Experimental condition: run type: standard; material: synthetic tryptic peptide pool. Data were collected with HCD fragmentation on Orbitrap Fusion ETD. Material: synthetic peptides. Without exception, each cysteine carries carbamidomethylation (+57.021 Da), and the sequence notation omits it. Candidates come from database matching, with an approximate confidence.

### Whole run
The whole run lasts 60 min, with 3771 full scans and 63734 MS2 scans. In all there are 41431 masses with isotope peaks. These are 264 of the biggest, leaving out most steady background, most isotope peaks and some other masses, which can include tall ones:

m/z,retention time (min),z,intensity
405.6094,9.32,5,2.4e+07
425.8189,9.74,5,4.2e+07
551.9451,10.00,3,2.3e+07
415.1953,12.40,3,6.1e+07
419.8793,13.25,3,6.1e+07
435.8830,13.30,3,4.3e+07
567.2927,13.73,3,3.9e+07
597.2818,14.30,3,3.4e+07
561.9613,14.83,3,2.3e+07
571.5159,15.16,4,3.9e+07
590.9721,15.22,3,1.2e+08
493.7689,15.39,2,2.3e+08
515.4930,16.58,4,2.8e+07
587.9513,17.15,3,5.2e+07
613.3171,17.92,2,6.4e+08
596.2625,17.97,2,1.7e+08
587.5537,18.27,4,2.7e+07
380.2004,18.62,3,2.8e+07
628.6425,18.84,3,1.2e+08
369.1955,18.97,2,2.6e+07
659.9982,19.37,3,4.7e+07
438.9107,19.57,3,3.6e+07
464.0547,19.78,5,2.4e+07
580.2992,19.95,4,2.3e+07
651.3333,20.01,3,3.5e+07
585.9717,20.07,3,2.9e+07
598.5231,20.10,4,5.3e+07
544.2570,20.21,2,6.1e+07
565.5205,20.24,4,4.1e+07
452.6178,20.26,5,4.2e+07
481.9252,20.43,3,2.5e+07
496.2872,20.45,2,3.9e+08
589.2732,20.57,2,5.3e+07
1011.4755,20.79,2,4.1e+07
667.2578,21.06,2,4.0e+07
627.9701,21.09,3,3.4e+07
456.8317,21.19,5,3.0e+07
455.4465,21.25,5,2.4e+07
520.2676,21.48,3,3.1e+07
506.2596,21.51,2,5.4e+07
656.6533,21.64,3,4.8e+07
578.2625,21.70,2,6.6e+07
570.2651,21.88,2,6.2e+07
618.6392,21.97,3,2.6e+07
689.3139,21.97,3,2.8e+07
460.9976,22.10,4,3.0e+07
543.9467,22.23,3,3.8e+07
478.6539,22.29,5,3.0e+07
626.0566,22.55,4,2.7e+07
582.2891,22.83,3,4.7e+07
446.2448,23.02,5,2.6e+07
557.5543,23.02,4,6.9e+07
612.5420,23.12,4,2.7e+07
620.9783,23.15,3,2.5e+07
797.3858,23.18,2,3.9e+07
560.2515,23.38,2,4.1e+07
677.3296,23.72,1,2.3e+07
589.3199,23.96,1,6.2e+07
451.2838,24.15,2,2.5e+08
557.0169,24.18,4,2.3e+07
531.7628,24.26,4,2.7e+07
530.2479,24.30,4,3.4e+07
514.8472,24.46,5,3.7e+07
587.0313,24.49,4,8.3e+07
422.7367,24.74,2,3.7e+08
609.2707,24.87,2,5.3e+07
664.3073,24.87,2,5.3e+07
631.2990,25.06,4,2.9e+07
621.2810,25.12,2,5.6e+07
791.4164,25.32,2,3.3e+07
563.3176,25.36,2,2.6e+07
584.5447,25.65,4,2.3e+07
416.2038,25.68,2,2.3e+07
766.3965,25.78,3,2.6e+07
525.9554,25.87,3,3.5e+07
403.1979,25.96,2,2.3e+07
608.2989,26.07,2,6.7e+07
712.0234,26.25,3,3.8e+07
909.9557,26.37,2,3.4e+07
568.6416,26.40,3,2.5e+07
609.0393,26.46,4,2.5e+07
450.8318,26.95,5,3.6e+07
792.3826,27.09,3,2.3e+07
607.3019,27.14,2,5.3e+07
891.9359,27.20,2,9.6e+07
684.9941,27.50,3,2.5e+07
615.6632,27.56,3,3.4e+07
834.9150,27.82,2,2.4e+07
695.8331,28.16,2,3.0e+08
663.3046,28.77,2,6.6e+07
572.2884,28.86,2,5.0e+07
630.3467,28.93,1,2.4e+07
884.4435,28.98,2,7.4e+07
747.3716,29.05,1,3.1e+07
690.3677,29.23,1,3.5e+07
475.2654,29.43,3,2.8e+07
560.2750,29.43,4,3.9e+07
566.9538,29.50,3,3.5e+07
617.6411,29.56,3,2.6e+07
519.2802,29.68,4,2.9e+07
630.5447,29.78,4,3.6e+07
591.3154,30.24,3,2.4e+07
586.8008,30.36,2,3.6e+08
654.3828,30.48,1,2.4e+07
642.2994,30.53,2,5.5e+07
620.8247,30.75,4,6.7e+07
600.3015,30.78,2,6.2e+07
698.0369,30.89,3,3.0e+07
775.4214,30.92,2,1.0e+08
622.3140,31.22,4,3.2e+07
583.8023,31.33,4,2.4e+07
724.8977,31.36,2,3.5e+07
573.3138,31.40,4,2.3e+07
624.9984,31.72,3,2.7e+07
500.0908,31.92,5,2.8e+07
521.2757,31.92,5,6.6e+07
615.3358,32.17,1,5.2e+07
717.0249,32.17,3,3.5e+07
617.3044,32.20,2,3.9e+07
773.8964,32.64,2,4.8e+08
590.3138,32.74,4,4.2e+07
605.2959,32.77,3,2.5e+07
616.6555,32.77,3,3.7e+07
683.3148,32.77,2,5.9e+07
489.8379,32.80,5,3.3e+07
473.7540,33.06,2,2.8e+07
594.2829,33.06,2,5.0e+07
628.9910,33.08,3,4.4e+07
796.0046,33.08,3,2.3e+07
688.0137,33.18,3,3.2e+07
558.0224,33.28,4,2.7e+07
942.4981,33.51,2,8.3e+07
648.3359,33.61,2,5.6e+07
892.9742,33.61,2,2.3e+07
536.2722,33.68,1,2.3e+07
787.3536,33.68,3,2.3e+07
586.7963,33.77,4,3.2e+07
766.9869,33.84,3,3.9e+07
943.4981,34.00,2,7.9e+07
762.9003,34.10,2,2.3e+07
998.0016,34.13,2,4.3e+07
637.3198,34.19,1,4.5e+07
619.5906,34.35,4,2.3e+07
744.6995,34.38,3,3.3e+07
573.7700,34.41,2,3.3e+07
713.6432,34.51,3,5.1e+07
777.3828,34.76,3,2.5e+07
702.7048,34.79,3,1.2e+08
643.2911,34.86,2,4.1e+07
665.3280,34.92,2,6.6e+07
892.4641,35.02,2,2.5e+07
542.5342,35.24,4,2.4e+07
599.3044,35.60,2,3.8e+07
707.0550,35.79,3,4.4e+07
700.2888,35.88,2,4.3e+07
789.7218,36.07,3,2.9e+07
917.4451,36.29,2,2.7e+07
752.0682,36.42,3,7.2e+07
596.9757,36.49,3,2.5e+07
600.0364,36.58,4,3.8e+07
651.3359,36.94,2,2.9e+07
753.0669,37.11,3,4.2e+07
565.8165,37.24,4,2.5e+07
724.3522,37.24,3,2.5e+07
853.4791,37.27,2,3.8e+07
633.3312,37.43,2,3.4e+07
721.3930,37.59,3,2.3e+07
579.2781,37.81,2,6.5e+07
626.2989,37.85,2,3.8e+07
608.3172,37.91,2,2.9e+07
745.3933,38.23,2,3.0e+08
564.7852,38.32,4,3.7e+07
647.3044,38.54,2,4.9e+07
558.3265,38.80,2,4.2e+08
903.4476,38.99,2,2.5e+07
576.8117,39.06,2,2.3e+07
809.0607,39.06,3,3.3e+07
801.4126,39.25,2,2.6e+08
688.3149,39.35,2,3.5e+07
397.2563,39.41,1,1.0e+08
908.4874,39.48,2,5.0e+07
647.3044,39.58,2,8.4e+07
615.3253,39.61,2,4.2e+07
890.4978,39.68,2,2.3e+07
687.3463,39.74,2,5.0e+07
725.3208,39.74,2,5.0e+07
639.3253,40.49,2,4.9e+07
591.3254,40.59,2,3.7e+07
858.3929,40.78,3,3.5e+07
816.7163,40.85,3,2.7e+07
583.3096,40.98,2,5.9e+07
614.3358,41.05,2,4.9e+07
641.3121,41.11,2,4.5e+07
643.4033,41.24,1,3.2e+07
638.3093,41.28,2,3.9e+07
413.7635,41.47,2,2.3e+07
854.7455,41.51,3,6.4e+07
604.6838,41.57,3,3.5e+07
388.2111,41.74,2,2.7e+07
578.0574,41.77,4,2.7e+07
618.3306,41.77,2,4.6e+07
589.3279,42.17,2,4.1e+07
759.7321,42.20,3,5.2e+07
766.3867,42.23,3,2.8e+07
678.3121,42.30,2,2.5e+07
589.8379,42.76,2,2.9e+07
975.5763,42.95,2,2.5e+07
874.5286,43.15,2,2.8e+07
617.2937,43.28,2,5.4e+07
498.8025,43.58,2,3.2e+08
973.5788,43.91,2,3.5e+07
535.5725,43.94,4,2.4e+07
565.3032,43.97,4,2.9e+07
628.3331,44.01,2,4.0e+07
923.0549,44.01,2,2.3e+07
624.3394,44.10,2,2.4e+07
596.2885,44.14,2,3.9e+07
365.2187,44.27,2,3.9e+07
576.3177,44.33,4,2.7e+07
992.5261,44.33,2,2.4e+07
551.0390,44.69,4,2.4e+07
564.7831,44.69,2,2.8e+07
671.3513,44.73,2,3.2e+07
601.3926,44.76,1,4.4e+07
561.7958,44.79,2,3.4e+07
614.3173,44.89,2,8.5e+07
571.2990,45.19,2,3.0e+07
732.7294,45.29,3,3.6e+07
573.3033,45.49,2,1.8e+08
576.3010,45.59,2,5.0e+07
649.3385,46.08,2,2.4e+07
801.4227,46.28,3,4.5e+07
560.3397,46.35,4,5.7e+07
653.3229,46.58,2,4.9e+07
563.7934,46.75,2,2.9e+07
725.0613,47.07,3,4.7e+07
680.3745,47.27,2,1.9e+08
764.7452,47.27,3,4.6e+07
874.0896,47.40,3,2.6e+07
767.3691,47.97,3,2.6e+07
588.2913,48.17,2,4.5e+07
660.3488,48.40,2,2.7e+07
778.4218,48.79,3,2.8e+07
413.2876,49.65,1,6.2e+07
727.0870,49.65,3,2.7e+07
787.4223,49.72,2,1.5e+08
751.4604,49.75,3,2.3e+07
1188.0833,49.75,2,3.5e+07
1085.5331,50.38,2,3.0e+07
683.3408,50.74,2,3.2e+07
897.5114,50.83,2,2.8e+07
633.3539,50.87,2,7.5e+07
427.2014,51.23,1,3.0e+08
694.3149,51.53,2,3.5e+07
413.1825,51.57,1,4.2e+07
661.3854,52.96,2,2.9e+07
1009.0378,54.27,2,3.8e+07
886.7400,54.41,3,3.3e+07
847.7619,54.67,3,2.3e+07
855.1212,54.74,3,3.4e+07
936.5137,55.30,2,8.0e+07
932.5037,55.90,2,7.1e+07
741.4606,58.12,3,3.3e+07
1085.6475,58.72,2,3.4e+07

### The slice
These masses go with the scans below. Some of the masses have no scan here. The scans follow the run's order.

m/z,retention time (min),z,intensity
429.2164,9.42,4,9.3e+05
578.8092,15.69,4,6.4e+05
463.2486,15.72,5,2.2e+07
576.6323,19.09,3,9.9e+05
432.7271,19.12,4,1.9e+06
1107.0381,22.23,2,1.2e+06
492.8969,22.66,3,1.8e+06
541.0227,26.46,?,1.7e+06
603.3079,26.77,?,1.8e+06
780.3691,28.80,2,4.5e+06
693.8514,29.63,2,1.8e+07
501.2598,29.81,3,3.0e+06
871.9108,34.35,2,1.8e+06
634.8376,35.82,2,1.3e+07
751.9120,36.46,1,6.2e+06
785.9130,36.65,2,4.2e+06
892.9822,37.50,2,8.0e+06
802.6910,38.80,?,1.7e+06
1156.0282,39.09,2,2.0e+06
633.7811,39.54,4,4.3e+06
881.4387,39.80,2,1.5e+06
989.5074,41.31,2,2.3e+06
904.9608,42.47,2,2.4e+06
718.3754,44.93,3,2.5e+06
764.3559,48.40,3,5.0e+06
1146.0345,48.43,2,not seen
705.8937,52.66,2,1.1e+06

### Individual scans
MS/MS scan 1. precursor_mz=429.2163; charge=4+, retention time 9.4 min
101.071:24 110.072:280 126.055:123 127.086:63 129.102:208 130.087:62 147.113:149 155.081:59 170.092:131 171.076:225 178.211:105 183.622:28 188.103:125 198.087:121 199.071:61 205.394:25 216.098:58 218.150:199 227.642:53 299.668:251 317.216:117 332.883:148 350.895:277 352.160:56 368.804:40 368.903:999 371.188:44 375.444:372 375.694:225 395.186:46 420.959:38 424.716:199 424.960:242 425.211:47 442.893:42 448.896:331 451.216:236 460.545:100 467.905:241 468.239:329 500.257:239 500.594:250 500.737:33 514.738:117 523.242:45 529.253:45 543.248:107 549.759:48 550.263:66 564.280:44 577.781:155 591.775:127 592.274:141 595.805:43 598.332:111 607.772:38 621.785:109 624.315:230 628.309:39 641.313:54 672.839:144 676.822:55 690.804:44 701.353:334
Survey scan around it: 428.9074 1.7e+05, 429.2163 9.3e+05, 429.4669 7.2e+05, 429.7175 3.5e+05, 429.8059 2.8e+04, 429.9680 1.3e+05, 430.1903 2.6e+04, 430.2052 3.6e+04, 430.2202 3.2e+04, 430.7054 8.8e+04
Marked peaks: a1 at 101.071, immonium H at 110.072, internal-PG-28 at 127.086, y1-18 at 129.102, y1-17 at 130.087, y1 at 147.113, internal-PG at 155.081, a2 at 188.103, b2-18 at 198.087, b2-17 at 199.071, b2 at 216.098, y2 at 218.150, y4^2+ at 227.642, y6^2+ at 299.668, y3 at 317.216, b4-18 at 352.160, y15^4+ at 375.444, y15^4+ isotope at 375.694, precursor-18^4+ at 424.716, precursor-17^4+ at 424.960, precursor-17^4+ isotope at 425.211, y13^3+ at 448.896, y14^3+ at 467.905, y14^3+ isotope at 468.239, y15^3+ at 500.257, y15^3+ isotope at 500.594, b11-18^2+ at 549.759, y11^2+ at 595.805, y6 at 598.332, b13-18^2+ at 621.785, y12^2+ at 624.315, y13^2+ at 672.839, b14-17^2+ at 690.804, y14^2+ at 701.353
Best candidate: QSPGPGHRSPDSGHVAK
Confidence: secure

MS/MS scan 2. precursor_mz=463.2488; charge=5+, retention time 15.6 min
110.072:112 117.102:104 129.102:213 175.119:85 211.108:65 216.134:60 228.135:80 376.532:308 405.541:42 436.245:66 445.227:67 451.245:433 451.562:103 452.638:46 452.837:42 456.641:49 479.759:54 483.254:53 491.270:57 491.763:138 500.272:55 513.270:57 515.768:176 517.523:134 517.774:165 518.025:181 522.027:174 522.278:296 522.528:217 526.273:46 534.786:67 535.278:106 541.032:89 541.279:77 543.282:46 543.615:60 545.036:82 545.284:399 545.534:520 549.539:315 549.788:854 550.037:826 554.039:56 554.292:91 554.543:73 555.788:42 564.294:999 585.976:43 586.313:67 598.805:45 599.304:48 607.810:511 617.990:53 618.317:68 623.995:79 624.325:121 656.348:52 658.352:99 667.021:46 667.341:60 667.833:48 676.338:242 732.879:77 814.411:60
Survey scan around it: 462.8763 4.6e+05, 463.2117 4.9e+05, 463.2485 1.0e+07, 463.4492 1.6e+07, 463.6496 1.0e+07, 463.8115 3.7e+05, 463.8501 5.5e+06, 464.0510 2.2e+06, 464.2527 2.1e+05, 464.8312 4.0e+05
Marked peaks: immonium H at 110.072, y1 at 175.119, b2-17 at 211.108, internal-SK at 216.134, b2 at 228.135, y10^3+ at 376.532, y11^3+ at 405.541, y8^2+ at 451.245, y9^2+ at 515.768, y14^3+ at 543.282, y14^3+ isotope at 543.615, y10-17^2+ at 555.788, y10^2+ at 564.294, y15^3+ at 585.976, y15^3+ isotope at 586.313, y11-18^2+ at 598.805, y11-17^2+ at 599.304, y11^2+ at 607.810, y16^3+ at 623.995, y16^3+ isotope at 624.325, y6 at 658.352, y12-18^2+ at 667.341, y12-17^2+ at 667.833, y12^2+ at 676.338, y13^2+ at 732.879, y14^2+ at 814.411
Best candidate: VQSKNKYLHSPESRPVTGER
Confidence: secure

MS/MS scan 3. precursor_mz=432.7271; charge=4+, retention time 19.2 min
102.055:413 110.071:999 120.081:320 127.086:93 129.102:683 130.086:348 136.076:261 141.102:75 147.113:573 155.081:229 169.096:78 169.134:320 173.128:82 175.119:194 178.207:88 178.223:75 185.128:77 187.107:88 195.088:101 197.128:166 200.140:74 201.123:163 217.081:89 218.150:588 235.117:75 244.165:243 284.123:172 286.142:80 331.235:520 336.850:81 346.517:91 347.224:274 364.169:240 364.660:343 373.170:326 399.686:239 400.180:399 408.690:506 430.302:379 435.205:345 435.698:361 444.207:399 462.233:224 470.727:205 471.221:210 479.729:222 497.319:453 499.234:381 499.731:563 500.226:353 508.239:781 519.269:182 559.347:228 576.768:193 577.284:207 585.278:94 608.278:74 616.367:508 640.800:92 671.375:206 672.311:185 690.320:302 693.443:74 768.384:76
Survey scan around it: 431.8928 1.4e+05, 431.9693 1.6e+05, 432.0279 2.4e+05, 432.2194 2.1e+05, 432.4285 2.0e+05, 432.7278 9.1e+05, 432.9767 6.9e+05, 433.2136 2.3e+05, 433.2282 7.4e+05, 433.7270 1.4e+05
Marked peaks: immonium E at 102.055, immonium H at 110.071, internal-GP-28 at 127.086, y1-18 at 129.102, y1-17 at 130.086, y1 at 147.113, internal-GP at 155.081, internal-LA at 185.128, y2-18 at 200.140, y2-17 at 201.123, y2 at 218.150, internal-PGE at 284.123, internal-GEV at 286.142, y3 at 331.235, b7-18^2+ at 364.169, b7-17^2+ at 364.660, b7^2+ at 373.170, b8-18^2+ at 399.686, b8-17^2+ at 400.180, b8^2+ at 408.690, y4 at 430.302, b9-18^2+ at 435.205, b9-17^2+ at 435.698, b9^2+ at 444.207, b10-18^2+ at 470.727, b10-17^2+ at 471.221, b10^2+ at 479.729, b11-18^2+ at 499.234, b11-17^2+ at 499.731, b11-17^2+ isotope at 500.226, b11^2+ at 508.239, y5 at 559.347, b13-17^2+ at 576.768, b13^2+ at 585.278, b6 at 608.278, y6 at 616.367, b14-18^2+ at 640.800, b15-18^2+ at 690.320
Best candidate: QAHEAAHAAAGPGEVLAK
Confidence: secure

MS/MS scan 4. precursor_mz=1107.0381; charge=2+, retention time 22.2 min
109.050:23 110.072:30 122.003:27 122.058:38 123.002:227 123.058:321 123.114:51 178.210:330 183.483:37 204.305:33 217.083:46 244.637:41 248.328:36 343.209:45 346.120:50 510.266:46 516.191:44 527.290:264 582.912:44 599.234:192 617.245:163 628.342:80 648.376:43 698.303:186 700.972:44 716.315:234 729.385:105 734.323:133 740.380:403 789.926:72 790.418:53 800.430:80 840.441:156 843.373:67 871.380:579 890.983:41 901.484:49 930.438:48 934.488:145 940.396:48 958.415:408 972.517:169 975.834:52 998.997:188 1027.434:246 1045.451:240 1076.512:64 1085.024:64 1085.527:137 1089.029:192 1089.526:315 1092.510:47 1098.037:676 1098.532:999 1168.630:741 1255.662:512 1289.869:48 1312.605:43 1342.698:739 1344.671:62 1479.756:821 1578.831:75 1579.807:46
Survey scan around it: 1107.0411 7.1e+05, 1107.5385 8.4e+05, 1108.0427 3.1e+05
Marked peaks: immonium H at 110.072, b2 at 217.083, y3 at 343.209, b3 at 346.120, y5-17 at 510.266, b5-18 at 516.191, y5 at 527.290, b6-18 at 617.245, y6 at 628.342, b7-18 at 716.315, y7 at 729.385, b7 at 734.323, y15^2+ at 740.380, y16^2+ at 789.926, y16^2+ isotope at 790.418, y8 at 800.430, y17^2+ at 840.441, b8 at 871.380, y18^2+ at 890.983, y9 at 901.484, y19^2+ at 934.488, b9-18 at 940.396, b9 at 958.415, y10 at 972.517, y20^2+ at 998.997, b10-18 at 1027.434, b10 at 1045.451, precursor-18^2+ at 1098.037, precursor-17^2+ at 1098.532, y12 at 1168.630, y13 at 1255.662, b13 at 1312.605, y14 at 1342.698, y15 at 1479.756, y16 at 1578.831
Best candidate: SEESTTVHSSPVATATTPSPAR
Confidence: secure

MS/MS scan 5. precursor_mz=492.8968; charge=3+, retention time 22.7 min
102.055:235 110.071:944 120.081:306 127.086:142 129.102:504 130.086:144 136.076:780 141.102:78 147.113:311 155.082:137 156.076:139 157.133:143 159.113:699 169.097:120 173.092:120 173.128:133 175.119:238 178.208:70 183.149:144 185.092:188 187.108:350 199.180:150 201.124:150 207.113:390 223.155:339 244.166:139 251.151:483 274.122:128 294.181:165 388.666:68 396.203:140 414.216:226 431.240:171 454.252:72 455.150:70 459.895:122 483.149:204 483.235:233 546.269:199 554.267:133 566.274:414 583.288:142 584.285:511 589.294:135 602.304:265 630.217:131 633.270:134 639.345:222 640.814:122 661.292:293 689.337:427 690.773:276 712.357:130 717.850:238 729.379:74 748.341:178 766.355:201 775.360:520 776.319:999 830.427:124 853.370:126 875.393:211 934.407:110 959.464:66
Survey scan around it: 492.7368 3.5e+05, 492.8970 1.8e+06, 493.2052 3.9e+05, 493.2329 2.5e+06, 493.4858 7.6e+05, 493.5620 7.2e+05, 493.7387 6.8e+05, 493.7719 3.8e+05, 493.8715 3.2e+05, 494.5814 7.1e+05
Marked peaks: immonium H at 110.071, immonium F at 120.081, y1-18 at 129.102, y1-17 at 130.086, immonium Y at 136.076, y1 at 147.113, internal-TV-28 at 173.128, internal-TV at 201.124, a2 at 223.155, b2 at 251.151, y2 at 294.181, y6^2+ at 388.666, b3-18 at 396.203, b3 at 414.216, y3 at 431.240, internal-DDDH at 483.149, b4-18 at 483.235, y4 at 546.269, b5-18 at 584.285, y5 at 661.292, y6 at 776.319, y7 at 875.393
Best candidate: HIYSTVDDDHFK
Confidence: secure

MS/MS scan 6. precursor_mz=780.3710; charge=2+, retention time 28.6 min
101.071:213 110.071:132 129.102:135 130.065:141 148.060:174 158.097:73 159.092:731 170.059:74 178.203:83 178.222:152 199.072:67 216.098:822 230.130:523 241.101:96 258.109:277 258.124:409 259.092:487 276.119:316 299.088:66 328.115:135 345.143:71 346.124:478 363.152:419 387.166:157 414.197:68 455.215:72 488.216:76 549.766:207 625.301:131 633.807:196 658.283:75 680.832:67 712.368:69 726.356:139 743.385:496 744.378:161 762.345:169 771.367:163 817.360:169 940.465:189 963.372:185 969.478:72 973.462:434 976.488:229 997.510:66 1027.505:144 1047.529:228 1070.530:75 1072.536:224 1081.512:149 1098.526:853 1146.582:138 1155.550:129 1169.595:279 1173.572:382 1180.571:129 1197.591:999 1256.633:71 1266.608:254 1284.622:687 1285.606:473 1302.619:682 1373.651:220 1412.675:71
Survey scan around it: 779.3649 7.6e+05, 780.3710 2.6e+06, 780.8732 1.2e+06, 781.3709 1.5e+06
Marked peaks: immonium Q at 101.071, y1 at 148.060, immonium W at 159.092, internal-SQ at 216.098, a2 at 230.130, y2-18 at 258.109, b2 at 258.124, y2-17 at 259.092, y2 at 276.119, y3-18 at 345.143, y3-17 at 346.124, y3 at 363.152, b3 at 387.166, internal-PEEV at 455.215, b4 at 488.216, b9^2+ at 549.766, b11-18^2+ at 633.807, b6-17 at 726.356, b6 at 743.385, b6 isotope at 744.378, precursor-18^2+ at 771.367, y7 at 817.360, b8 at 969.478, y8 at 973.462, a9 at 1070.530, y9 at 1072.536, b9-17 at 1081.512, b9 at 1098.526, y10-18 at 1155.550, a10 at 1169.595, y10 at 1173.572, b10-17 at 1180.571, b10 at 1197.591, a11 at 1256.633, b11-18 at 1266.608, b11 at 1284.622, y11-17 at 1285.606, y11 at 1302.619, y12 at 1373.651, b12 at 1412.675
Best candidate: WAETVRPEEVSQE
Confidence: secure

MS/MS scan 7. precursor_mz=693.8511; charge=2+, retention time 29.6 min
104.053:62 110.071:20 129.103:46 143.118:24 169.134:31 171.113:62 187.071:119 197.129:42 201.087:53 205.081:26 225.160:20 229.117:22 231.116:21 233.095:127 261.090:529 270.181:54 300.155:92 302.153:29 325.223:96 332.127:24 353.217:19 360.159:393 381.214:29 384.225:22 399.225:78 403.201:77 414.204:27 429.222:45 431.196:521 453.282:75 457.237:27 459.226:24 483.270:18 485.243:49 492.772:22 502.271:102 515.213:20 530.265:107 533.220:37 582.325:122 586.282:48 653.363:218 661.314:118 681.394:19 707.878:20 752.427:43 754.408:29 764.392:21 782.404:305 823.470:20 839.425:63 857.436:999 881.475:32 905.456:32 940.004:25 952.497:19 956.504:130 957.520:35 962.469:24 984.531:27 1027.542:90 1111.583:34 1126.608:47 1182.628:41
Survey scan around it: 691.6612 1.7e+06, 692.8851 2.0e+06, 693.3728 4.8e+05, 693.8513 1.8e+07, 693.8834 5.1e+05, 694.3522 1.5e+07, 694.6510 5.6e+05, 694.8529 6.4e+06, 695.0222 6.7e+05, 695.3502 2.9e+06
Marked peaks: immonium M at 104.053, internal-VA-28 at 143.118, internal-VP-28 at 169.134, internal-VA at 171.113, y2-18 at 187.071, internal-VP at 197.129, internal-EA at 201.087, y2 at 205.081, internal-EV at 229.117, a2 at 233.095, b2 at 261.090, internal-VAV at 270.181, internal-EVA at 300.155, internal-PVK at 325.223, b3 at 360.159, internal-EVAV at 399.225, a4 at 403.201, y8^2+ at 429.222, b4 at 431.196, internal-PVKQ at 453.282, internal-KQEA at 457.237, a5 at 502.271, y5-18 at 515.213, b5 at 530.265, y5 at 533.220, internal-PVKQE at 582.325, internal-PVKQEA at 653.363, y6 at 661.314, y8-18 at 839.425, y8 at 857.436, y9 at 956.504, y9 isotope at 957.520, y10 at 1027.542, b10 at 1111.583, y11 at 1126.608, b11 at 1182.628
Best candidate: MEVAVPVKQEAEG
Confidence: secure

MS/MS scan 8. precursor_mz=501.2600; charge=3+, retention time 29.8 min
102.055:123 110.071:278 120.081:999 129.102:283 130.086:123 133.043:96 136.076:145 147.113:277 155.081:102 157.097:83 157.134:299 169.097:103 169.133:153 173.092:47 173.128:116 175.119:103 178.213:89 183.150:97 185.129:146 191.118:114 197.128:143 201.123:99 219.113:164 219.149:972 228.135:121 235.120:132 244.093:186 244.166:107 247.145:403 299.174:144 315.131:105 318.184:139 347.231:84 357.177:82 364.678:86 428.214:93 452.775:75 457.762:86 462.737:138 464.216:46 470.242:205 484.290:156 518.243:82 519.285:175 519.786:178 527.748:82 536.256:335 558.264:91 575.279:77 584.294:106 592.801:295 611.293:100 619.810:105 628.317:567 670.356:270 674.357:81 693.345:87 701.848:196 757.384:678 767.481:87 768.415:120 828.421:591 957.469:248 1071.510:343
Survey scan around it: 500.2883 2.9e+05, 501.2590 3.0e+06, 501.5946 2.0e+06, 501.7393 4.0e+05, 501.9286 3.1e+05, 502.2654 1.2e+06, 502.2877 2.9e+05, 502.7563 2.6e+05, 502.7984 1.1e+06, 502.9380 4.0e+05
Marked peaks: immonium E at 102.055, immonium H at 110.071, immonium F at 120.081, y1-18 at 129.102, y1-17 at 130.086, y1 at 147.113, internal-AL-28 at 157.134, internal-SL-28 at 173.128, internal-AL at 185.129, internal-FA-28 at 191.118, internal-SL at 201.123, internal-FA at 219.113, a2 at 219.149, internal-LN at 228.135, internal-NE at 244.093, b2 at 247.145, internal-ALN at 299.174, internal-NEA at 315.131, b3 at 318.184, y3 at 347.231, internal-LNE at 357.177, internal-ALNE at 428.214, y4 at 484.290, y10-17^2+ at 527.748, y10^2+ at 536.256, y11-17^2+ at 584.294, y11^2+ at 592.801, y12-17^2+ at 619.810, y12^2+ at 628.317, y6 at 670.356, b6 at 674.357, y13-17^2+ at 693.345, y13^2+ at 701.848, y7 at 757.384, y8 at 828.421, y9 at 957.469, y10 at 1071.510
Best candidate: VFALNEASGEHSLK
Confidence: secure

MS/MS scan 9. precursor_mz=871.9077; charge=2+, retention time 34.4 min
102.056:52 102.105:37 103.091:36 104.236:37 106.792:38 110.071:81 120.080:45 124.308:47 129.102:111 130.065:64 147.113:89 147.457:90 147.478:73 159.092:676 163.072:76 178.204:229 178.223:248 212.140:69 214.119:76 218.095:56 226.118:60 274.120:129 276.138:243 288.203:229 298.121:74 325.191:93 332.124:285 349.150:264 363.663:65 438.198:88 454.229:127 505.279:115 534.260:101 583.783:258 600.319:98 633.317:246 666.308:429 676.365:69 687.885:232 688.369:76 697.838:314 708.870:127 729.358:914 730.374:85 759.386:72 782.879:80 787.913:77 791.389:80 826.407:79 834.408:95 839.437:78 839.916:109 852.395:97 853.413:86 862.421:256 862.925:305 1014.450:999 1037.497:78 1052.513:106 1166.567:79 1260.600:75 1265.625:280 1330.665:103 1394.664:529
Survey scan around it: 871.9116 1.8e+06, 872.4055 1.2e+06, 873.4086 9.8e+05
Marked peaks: immonium E at 102.056, immonium W at 159.092, y2 at 163.072, b2-64 at 212.140, internal-NV at 214.119, internal-WS at 274.120, b2 at 276.138, internal-PNI at 325.191, y3 at 349.150, internal-PPEN at 438.198, internal-PNIE at 454.229, b10^2+ at 583.783, b5 at 600.319, b11^2+ at 633.317, internal-PPENVE at 666.308, b12^2+ at 697.838, b6 at 729.358, b6 isotope at 730.374, b7 at 826.407, b14^2+ at 834.408, precursor-64^2+ at 839.916, y9 at 1014.450, b9 at 1052.513, b10 at 1166.567, b11 at 1265.625, b12-64 at 1330.665, b12 at 1394.664
Best candidate: M[Oxidation]KPNIEPPENVEWSG
Confidence: secure

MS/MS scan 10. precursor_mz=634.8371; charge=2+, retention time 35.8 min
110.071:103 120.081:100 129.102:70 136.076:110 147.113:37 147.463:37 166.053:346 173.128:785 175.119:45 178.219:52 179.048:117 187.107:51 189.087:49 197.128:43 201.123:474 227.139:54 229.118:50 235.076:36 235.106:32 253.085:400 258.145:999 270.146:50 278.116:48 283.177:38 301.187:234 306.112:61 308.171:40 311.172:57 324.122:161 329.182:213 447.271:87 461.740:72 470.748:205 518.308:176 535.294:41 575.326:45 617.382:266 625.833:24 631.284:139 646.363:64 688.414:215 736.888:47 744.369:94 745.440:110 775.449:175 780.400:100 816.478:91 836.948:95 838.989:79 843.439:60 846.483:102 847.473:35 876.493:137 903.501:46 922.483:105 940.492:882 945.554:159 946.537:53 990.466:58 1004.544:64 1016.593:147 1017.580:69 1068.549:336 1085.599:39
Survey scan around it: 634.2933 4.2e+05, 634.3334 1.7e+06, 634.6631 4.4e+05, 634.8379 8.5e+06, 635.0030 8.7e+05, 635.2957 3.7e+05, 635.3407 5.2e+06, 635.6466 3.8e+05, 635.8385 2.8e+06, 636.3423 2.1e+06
Marked peaks: immonium H at 110.071, y1 at 166.053, a2 at 173.128, y2-64 at 189.087, internal-PV at 197.128, b2 at 201.123, y2-18 at 235.076, y2 at 253.085, b3 at 258.145, a4 at 301.187, y3-18 at 306.112, internal-HAV at 308.171, b4-18 at 311.172, y3 at 324.122, b4 at 329.182, internal-PVLH at 447.271, y9-18^2+ at 461.740, y9^2+ at 470.748, internal-PVLHA at 518.308, internal-PVLHAV at 617.382, precursor-18^2+ at 625.833, y6 at 631.284, y7 at 744.369, b8 at 775.449, y8 at 843.439, b9 at 846.483, b9 isotope at 847.473, y9-64 at 876.493, y9-18 at 922.483, y9 at 940.492, b10 at 945.554, y11-64 at 1004.544, b11 at 1016.593, b11 isotope at 1017.580, y11 at 1068.549
Best candidate: SLGAPVLHAVASM[Oxidation]
Confidence: secure

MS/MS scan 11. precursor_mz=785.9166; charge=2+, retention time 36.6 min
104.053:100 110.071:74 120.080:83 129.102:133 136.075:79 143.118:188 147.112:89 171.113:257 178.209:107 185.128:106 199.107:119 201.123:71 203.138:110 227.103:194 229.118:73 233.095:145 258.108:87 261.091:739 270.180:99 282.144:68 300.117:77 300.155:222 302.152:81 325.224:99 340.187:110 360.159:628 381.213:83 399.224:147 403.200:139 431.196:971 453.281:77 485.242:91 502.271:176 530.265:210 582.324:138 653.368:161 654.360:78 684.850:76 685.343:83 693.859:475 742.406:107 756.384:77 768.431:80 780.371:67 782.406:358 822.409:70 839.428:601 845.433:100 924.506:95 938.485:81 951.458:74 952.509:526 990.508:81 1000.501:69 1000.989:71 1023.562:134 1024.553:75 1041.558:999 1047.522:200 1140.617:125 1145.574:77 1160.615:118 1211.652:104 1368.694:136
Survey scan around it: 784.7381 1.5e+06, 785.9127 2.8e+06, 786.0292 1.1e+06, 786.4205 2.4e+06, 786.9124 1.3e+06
Against scan 7, the neutral mass is about 184.13 Da heavier. Shared peaks include scan 7's b2, b3, b4 and b5. Moved by the same mass: that scan's y6 to 845.433 (y8 here), y8 to 1041.558 (y10 here), y9 to 1140.617 (y11 here), y10 to 1211.652 (y12 here).
Marked peaks: immonium M at 104.053, internal-VA-28 at 143.118, internal-VA at 171.113, y2-18 at 185.128, internal-EV-28 at 201.123, y2 at 203.138, internal-EV at 229.118, a2 at 233.095, internal-QE at 258.108, b2 at 261.091, internal-VAV at 270.180, internal-EVA-18 at 282.144, internal-EVA at 300.155, internal-PVK at 325.224, b3 at 360.159, internal-EVAV at 399.224, a4 at 403.200, b4 at 431.196, internal-PVKQ at 453.281, a5 at 502.271, b5 at 530.265, internal-PVKQE at 582.324, internal-PVKQEA at 653.368, b13^2+ at 684.850, b13^2+ isotope at 685.343, y8 at 845.433, y10-18 at 1023.562, y10-18 isotope at 1024.553, y10 at 1041.558, y11 at 1140.617, y12 at 1211.652, b13 at 1368.694
Best candidate: MEVAVPVKQEAEGLA
Confidence: probable

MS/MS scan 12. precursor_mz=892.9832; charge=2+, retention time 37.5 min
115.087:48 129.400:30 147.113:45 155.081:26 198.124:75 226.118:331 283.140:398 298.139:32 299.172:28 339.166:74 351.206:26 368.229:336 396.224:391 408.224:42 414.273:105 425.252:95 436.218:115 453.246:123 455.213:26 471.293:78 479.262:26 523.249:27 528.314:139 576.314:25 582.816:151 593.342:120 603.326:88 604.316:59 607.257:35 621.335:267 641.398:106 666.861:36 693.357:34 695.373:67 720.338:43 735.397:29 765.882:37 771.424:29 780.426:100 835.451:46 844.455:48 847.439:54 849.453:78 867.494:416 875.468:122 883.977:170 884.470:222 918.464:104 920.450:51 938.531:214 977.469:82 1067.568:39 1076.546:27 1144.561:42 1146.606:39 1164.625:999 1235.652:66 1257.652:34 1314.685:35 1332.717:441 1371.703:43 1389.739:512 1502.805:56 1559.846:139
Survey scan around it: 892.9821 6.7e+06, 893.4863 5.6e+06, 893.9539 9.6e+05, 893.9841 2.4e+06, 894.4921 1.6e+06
Marked peaks: y1 at 147.113, internal-GP at 155.081, internal-APE at 298.139, b3 at 299.172, b4-17 at 339.166, y4 at 414.273, a5 at 425.252, b5-17 at 436.218, b5 at 453.246, y5 at 471.293, y6 at 528.314, y12^2+ at 582.816, a7 at 593.342, b7-18 at 603.326, b7 at 621.335, y7 at 641.398, y14^2+ at 666.861, b9 at 847.439, y9 at 867.494, precursor-18^2+ at 883.977, precursor-17^2+ at 884.470, b10 at 918.464, y10 at 938.531, y11 at 1067.568, b12 at 1144.561, y12-18 at 1146.606, y12 at 1164.625, y13 at 1235.652, b13 at 1257.652, y14 at 1332.717, b15 at 1371.703
Best candidate: QGLGPPAPEAPELGGPGLK
Confidence: secure

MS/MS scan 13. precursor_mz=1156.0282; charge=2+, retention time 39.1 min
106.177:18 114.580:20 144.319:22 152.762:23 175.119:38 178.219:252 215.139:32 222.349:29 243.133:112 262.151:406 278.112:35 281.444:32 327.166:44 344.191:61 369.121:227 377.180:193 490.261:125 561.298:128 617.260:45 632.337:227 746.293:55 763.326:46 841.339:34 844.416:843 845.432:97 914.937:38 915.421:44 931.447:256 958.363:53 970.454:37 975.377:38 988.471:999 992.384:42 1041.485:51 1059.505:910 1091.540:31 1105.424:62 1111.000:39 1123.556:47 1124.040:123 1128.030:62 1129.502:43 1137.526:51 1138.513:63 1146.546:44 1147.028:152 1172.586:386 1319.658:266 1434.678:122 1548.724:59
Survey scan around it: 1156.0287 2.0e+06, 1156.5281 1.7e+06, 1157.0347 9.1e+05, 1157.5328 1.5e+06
Marked peaks: y1 at 175.119, a2 at 215.139, b2 at 243.133, y2 at 262.151, internal-YN at 278.112, y3 at 377.180, y4 at 490.261, y5 at 561.298, b5-17 at 617.260, y6 at 632.337, b6-17 at 746.293, b6 at 763.326, y8 at 844.416, y8 isotope at 845.432, y9 at 931.447, y10-18 at 970.454, b8-17 at 975.377, y10 at 988.471, b8 at 992.384, y11-18 at 1041.485, y11 at 1059.505, precursor-18^2+ at 1147.028, y12 at 1172.586, y13 at 1319.658, y14 at 1434.678, y15 at 1548.724
Best candidate: LEYNNENDFLAGSPDAAIDSR
Confidence: secure

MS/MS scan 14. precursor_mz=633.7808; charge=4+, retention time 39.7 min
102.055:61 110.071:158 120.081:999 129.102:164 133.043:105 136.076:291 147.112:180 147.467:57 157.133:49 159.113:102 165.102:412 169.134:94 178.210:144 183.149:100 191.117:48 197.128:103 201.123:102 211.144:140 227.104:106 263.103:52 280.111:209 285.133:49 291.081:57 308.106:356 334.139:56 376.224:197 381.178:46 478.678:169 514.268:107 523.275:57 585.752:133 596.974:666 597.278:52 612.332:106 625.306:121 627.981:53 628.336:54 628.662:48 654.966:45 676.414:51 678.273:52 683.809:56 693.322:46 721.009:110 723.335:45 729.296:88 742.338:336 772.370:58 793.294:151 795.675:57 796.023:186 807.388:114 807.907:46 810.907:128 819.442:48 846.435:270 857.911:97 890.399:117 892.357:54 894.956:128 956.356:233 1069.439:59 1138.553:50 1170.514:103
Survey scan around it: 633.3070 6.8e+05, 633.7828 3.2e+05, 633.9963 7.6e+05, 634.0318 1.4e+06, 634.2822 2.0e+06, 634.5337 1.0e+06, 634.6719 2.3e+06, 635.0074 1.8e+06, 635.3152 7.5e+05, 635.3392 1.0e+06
Marked peaks: immonium H at 110.071, immonium F at 120.081, y1-18 at 129.102, immonium C(cam) at 133.043, immonium Y at 136.076, y1 at 147.112, internal-PV-28 at 169.134, internal-PV at 197.128, internal-IS at 201.123, internal-FD at 263.103, a2 at 280.111, b2 at 308.106, internal-FDA at 334.139, y3 at 381.178, y7^2+ at 478.678, y9^2+ at 585.752, y17^3+ at 654.966, y5 at 678.273, y11^2+ at 683.809, y18^3+ at 693.322, b13-18^2+ at 723.335, y6-64 at 729.296, y19^3+ at 742.338, y6 at 793.294, y20^3+ at 795.675, y7-64 at 892.357, y7 at 956.356, y8 at 1069.439, y9 at 1170.514
Best candidate: FCFDAISHTSPVTLYDCHSM[Oxidation]K
Confidence: secure

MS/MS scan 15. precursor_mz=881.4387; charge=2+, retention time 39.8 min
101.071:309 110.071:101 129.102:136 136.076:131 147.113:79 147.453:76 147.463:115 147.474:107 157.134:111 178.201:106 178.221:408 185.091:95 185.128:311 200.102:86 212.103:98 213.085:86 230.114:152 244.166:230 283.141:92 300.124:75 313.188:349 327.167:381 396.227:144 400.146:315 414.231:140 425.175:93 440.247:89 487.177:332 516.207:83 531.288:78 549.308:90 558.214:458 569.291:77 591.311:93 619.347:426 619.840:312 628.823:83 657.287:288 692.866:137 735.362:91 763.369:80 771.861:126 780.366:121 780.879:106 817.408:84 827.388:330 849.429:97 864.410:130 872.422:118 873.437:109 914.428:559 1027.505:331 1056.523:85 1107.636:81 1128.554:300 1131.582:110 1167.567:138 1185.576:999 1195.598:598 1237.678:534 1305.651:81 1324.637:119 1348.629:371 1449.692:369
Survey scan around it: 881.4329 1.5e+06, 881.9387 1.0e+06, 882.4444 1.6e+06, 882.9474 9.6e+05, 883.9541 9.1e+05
Marked peaks: immonium Q at 101.071, immonium H at 110.071, immonium Y at 136.076, a2 at 157.134, b2 at 185.128, internal-AQ at 200.102, internal-QT-18 at 212.103, internal-QT at 230.114, b3 at 313.188, b4-18 at 396.227, y3 at 400.146, b4 at 414.231, internal-ASHE at 425.175, y4 at 487.177, y5 at 558.214, y6 at 657.287, b7 at 735.362, y15-18^2+ at 780.366, y15-18^2+ isotope at 780.879, y8 at 827.388, precursor-18^2+ at 872.422, y9 at 914.428, y10 at 1027.505, y11 at 1128.554, y12-18 at 1167.567, y12 at 1185.576, y13 at 1348.629, y14 at 1449.692
Best candidate: LAQTYGTLSGLVASHED
Confidence: secure

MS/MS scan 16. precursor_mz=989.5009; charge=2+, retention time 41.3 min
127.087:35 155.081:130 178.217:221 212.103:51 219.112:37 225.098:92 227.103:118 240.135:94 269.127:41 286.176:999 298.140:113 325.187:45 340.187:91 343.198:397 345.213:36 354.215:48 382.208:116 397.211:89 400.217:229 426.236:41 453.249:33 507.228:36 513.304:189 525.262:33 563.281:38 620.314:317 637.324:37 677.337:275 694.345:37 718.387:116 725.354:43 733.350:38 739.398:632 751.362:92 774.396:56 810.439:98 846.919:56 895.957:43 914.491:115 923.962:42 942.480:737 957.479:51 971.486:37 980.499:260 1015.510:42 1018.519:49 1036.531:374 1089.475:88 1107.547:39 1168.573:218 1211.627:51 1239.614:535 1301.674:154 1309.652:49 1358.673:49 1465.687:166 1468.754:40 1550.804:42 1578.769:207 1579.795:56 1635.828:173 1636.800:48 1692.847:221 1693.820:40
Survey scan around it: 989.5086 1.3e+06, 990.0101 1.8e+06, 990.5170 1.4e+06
Marked peaks: internal-GP-28 at 127.087, internal-GP at 155.081, internal-GGP at 212.103, b2 at 225.098, internal-PE at 227.103, internal-GGPG at 269.127, y3 at 286.176, internal-APE at 298.140, y4-18 at 325.187, internal-PEL at 340.187, y4 at 343.198, internal-PELG at 397.211, y5 at 400.217, internal-PQGLG at 453.249, b5 at 507.228, y6 at 513.304, internal-PPAPEA at 563.281, b6 at 620.314, internal-PEAPEL at 637.324, b7 at 677.337, b15^2+ at 733.350, y8 at 739.398, b8 at 774.396, y9 at 810.439, b18^2+ at 846.919, a10 at 914.491, b20^2+ at 923.962, b10 at 942.480, precursor-18^2+ at 980.499, y11-18 at 1018.519, y11 at 1036.531, b12 at 1168.573, a13 at 1211.627, b13 at 1239.614, y14 at 1301.674, y15 at 1358.673, b15 at 1465.687, a16 at 1550.804, b16 at 1578.769, b16 isotope at 1579.795, b17 at 1635.828, b18 at 1692.847
Best candidate: SHPQGLGPPAPEAPELGGPGL
Confidence: probable

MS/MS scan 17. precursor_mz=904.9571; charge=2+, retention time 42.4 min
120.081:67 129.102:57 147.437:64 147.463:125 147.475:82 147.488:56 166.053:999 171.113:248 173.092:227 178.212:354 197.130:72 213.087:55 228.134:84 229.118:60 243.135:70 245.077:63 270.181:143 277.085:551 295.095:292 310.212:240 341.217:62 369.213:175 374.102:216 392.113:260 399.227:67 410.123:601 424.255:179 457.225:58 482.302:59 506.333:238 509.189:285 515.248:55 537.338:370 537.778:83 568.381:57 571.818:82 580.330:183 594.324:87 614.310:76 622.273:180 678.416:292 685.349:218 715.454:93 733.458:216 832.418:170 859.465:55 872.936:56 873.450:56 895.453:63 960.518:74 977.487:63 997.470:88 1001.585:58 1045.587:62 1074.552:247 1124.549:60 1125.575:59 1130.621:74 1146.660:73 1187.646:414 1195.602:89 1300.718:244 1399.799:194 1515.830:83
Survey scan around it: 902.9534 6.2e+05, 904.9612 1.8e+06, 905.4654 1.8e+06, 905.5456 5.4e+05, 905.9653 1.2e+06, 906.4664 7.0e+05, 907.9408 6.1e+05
Marked peaks: immonium F at 120.081, y1 at 166.053, b2 at 171.113, internal-NI at 228.134, internal-VE at 229.118, internal-DE at 245.077, b3 at 270.181, y2-18 at 277.085, y2 at 295.095, internal-NIL at 341.217, y3-18 at 392.113, b4 at 399.227, y3 at 410.123, internal-LVDE at 457.225, y4 at 509.189, b10^2+ at 537.778, b11^2+ at 594.324, b6 at 614.310, y5 at 622.273, b7 at 685.349, b8 at 832.418, b9 at 960.518, y8 at 977.487, b10 at 1074.552, y9 at 1124.549, b11 at 1187.646, y10 at 1195.602, b12 at 1300.718, b13 at 1399.799
Best candidate: AVVESQAFKNILVDEM[Oxidation]
Confidence: secure

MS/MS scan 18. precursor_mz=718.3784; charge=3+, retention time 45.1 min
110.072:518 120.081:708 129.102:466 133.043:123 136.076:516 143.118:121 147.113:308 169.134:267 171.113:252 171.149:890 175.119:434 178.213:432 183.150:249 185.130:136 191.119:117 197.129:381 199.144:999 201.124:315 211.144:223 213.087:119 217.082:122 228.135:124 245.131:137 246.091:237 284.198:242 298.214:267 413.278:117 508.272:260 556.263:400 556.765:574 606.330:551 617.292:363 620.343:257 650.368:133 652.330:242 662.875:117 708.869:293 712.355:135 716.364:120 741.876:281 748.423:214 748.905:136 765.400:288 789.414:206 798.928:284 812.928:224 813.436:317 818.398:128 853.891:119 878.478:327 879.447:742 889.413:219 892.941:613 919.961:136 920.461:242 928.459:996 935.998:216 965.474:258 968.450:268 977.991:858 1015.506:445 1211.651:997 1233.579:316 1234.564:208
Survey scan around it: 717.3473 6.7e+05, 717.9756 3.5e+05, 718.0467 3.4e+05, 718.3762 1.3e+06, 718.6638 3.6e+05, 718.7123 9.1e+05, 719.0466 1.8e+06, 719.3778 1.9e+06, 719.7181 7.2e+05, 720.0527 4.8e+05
Marked peaks: immonium H at 110.072, immonium F at 120.081, immonium C(cam) at 133.043, internal-VA-28 at 143.118, internal-PV-28 at 169.134, internal-VA at 171.113, a2 at 171.149, y1 at 175.119, internal-LP-28 at 183.150, internal-PV at 197.129, b2 at 199.144, internal-SI at 201.124, internal-LP at 211.144, b3 at 298.214, y8^2+ at 508.272, y10^2+ at 606.330, y5 at 650.368, y17^3+ at 652.330, y11^2+ at 662.875, y13^2+ at 748.423, y6 at 765.400, y14^2+ at 812.928, y14^2+ isotope at 813.436, y7 at 878.478, y15^2+ at 892.941, y16-17^2+ at 919.961, y16-17^2+ isotope at 920.461, y16^2+ at 928.459, y17^2+ at 977.991, y10 at 1211.651
Best candidate: VVVACENGLPVHLDQSIFR
Confidence: secure

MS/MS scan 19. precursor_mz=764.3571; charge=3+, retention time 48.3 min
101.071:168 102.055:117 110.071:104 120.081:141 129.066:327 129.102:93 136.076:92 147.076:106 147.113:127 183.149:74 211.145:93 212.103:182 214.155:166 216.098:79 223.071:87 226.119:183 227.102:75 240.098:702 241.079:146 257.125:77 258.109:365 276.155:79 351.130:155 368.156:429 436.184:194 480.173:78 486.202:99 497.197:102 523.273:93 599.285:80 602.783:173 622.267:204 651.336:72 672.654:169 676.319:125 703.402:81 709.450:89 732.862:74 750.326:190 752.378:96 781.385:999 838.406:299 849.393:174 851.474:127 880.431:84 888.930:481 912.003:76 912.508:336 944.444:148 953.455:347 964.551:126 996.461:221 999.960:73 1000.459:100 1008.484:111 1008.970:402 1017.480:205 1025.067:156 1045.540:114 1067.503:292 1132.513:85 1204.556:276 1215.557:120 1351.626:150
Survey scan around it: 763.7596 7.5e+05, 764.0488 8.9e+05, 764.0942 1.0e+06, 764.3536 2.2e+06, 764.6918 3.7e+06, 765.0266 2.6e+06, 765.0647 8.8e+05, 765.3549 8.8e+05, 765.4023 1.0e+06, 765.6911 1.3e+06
Marked peaks: immonium Q at 101.071, a1 at 102.055, immonium H at 110.071, immonium F at 120.081, y1-18 at 129.102, y1 at 147.113, internal-PL-28 at 183.149, internal-PL at 211.145, internal-NP at 212.103, internal-TN at 216.098, b2-18 at 240.098, b2-17 at 241.079, internal-QQ at 257.125, b2 at 258.109, y2 at 276.155, b3-18 at 368.156, y3 at 436.184, b4-18 at 497.197, y9^2+ at 602.783, y4 at 622.267, y10^2+ at 676.319, y11^2+ at 732.862, y5 at 750.326, y12^2+ at 781.385, y13^2+ at 838.406, y6 at 849.393, y14^2+ at 888.930, y15-18^2+ at 944.444, y15^2+ at 953.455, y7 at 996.461, y16-17^2+ at 1008.970, y16^2+ at 1017.480, y8 at 1067.503, y9 at 1204.556, y10 at 1351.626
Best candidate: EQQETNPLFHAFVQWCEK
Confidence: secure

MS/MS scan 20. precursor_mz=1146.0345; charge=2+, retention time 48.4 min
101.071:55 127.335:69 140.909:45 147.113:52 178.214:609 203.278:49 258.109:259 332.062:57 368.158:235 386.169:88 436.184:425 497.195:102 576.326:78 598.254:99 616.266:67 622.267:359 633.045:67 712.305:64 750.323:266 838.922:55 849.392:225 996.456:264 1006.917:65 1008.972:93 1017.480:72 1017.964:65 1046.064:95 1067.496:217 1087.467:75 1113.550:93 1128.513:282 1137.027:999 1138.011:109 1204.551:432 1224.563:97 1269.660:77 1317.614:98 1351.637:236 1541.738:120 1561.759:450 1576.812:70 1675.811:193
Same neutral mass as scan 19, in a different charge state and at about the same time. The peaks in common include that scan's y4, y5, y6, y7, y8, y9, y10 and y16^2+.
Marked peaks: immonium Q at 101.071, y1 at 147.113, b2 at 258.109, b3-18 at 368.158, b3 at 386.169, y3 at 436.184, b4-18 at 497.195, b5-18 at 598.254, b5 at 616.266, y4 at 622.267, y5 at 750.323, y6 at 849.392, y7 at 996.456, y16-17^2+ at 1008.972, y16^2+ at 1017.480, y8 at 1067.496, precursor-18^2+ at 1137.027, y9 at 1204.551, b10 at 1224.563, y10 at 1351.637, b13 at 1541.738, y12 at 1561.759, y13 at 1675.811
Best candidate: EQQETNPLFHAFVQWCEK
Confidence: secure

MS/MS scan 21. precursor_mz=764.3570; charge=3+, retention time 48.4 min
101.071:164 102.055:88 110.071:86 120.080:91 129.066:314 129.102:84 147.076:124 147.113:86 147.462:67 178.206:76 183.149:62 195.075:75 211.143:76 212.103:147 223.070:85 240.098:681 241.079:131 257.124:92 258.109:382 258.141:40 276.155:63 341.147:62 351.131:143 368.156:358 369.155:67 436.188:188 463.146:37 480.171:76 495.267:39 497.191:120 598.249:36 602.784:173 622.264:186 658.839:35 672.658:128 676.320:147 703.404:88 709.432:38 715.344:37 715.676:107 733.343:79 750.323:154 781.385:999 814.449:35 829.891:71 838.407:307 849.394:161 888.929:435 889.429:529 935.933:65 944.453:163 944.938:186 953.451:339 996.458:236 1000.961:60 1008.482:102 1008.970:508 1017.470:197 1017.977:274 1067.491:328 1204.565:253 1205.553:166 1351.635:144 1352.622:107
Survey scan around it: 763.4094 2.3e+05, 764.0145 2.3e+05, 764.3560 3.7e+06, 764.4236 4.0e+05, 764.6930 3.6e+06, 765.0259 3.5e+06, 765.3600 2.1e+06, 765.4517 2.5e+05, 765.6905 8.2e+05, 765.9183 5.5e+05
Same precursor as scan 19 and at about the same time. The peaks in common include scan 19's y9^2+, y10, y10^2+, y12^2+, y13^2+, y14^2+, y15^2+ and y16^2+.
Marked peaks: immonium Q at 101.071, a1 at 102.055, immonium H at 110.071, immonium F at 120.080, y1-18 at 129.102, y1 at 147.113, internal-PL-28 at 183.149, internal-PL at 211.143, internal-NP at 212.103, b2-18 at 240.098, b2-17 at 241.079, internal-QQ at 257.124, b2 at 258.109, y2-18 at 258.141, y2 at 276.155, b3-18 at 368.156, b3-18 isotope at 369.155, y3 at 436.188, internal-PLFH at 495.267, b5-18 at 598.249, y9^2+ at 602.784, y4 at 622.264, y10^2+ at 676.320, y5 at 750.323, y12^2+ at 781.385, y13-17^2+ at 829.891, y13^2+ at 838.407, y6 at 849.394, y14^2+ at 888.929, y14^2+ isotope at 889.429, y15-18^2+ at 944.453, y15-17^2+ at 944.938, y15^2+ at 953.451, y7 at 996.458, y16-17^2+ at 1008.970, y16^2+ at 1017.470, y16^2+ isotope at 1017.977, y8 at 1067.491, y9 at 1204.565, y9 isotope at 1205.553, y10 at 1351.635, y10 isotope at 1352.622
Best candidate: EQQETNPLFHAFVQWCEK
Confidence: secure

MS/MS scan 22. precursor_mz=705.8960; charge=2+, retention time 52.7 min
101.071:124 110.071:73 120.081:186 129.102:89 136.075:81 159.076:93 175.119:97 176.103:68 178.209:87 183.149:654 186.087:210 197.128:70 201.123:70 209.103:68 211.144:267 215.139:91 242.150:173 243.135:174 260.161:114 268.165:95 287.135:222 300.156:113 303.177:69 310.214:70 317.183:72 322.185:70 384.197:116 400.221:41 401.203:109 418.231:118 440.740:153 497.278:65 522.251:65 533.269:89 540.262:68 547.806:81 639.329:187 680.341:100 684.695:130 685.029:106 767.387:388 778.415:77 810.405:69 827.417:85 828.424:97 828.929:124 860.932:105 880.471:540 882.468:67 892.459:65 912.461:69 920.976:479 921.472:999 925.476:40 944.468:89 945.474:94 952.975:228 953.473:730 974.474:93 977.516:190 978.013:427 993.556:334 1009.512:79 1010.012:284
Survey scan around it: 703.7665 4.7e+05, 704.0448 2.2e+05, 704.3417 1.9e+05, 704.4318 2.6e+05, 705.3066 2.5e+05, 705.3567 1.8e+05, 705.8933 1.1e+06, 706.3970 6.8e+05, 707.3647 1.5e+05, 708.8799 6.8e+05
Marked peaks: immonium Q at 101.071, immonium H at 110.071, b2 at 209.103, y2-18 at 242.150, y2-17 at 243.135, y2 at 260.161, internal-TGQ at 287.135, y3-17 at 300.156, y3 at 317.183, b3 at 322.185, b7^2+ at 384.197, y4-18 at 400.221, y4-17 at 401.203, y4 at 418.231, b8^2+ at 440.740, b9^2+ at 497.278, b5-18 at 522.251, b5 at 540.262, b10^2+ at 547.806, b6 at 639.329, b7 at 767.387, b8 at 880.471, b9 at 993.556
Best candidate: AHLSMVQIITGQL
Confidence: secure

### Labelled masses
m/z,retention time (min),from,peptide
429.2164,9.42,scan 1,QSPGPGHRSPDSGHVAK
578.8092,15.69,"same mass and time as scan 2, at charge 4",VQSKNKYLHSPESRPVTGER
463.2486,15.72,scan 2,VQSKNKYLHSPESRPVTGER
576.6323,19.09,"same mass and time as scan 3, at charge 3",QAHEAAHAAAGPGEVLAK
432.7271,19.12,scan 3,QAHEAAHAAAGPGEVLAK
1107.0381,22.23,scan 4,SEESTTVHSSPVATATTPSPAR
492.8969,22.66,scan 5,HIYSTVDDDHFK
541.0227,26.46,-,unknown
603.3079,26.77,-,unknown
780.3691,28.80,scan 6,WAETVRPEEVSQE
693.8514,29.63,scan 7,MEVAVPVKQEAEG
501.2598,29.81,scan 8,VFALNEASGEHSLK
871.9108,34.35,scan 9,M[Oxidation]KPNIEPPENVEWSG
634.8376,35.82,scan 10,SLGAPVLHAVASM[Oxidation]
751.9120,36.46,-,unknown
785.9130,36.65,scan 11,MEVAVPVKQEAEGLA
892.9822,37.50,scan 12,QGLGPPAPEAPELGGPGLK
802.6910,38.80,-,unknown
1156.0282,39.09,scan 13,LEYNNENDFLAGSPDAAIDSR
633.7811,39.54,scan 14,FCFDAISHTSPVTLYDCHSM[Oxidation]K
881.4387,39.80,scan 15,LAQTYGTLSGLVASHED
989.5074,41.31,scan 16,SHPQGLGPPAPEAPELGGPGL
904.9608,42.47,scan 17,AVVESQAFKNILVDEM[Oxidation]
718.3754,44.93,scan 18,VVVACENGLPVHLDQSIFR
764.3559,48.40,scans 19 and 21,EQQETNPLFHAFVQWCEK
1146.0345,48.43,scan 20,EQQETNPLFHAFVQWCEK
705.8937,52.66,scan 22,AHLSMVQIITGQL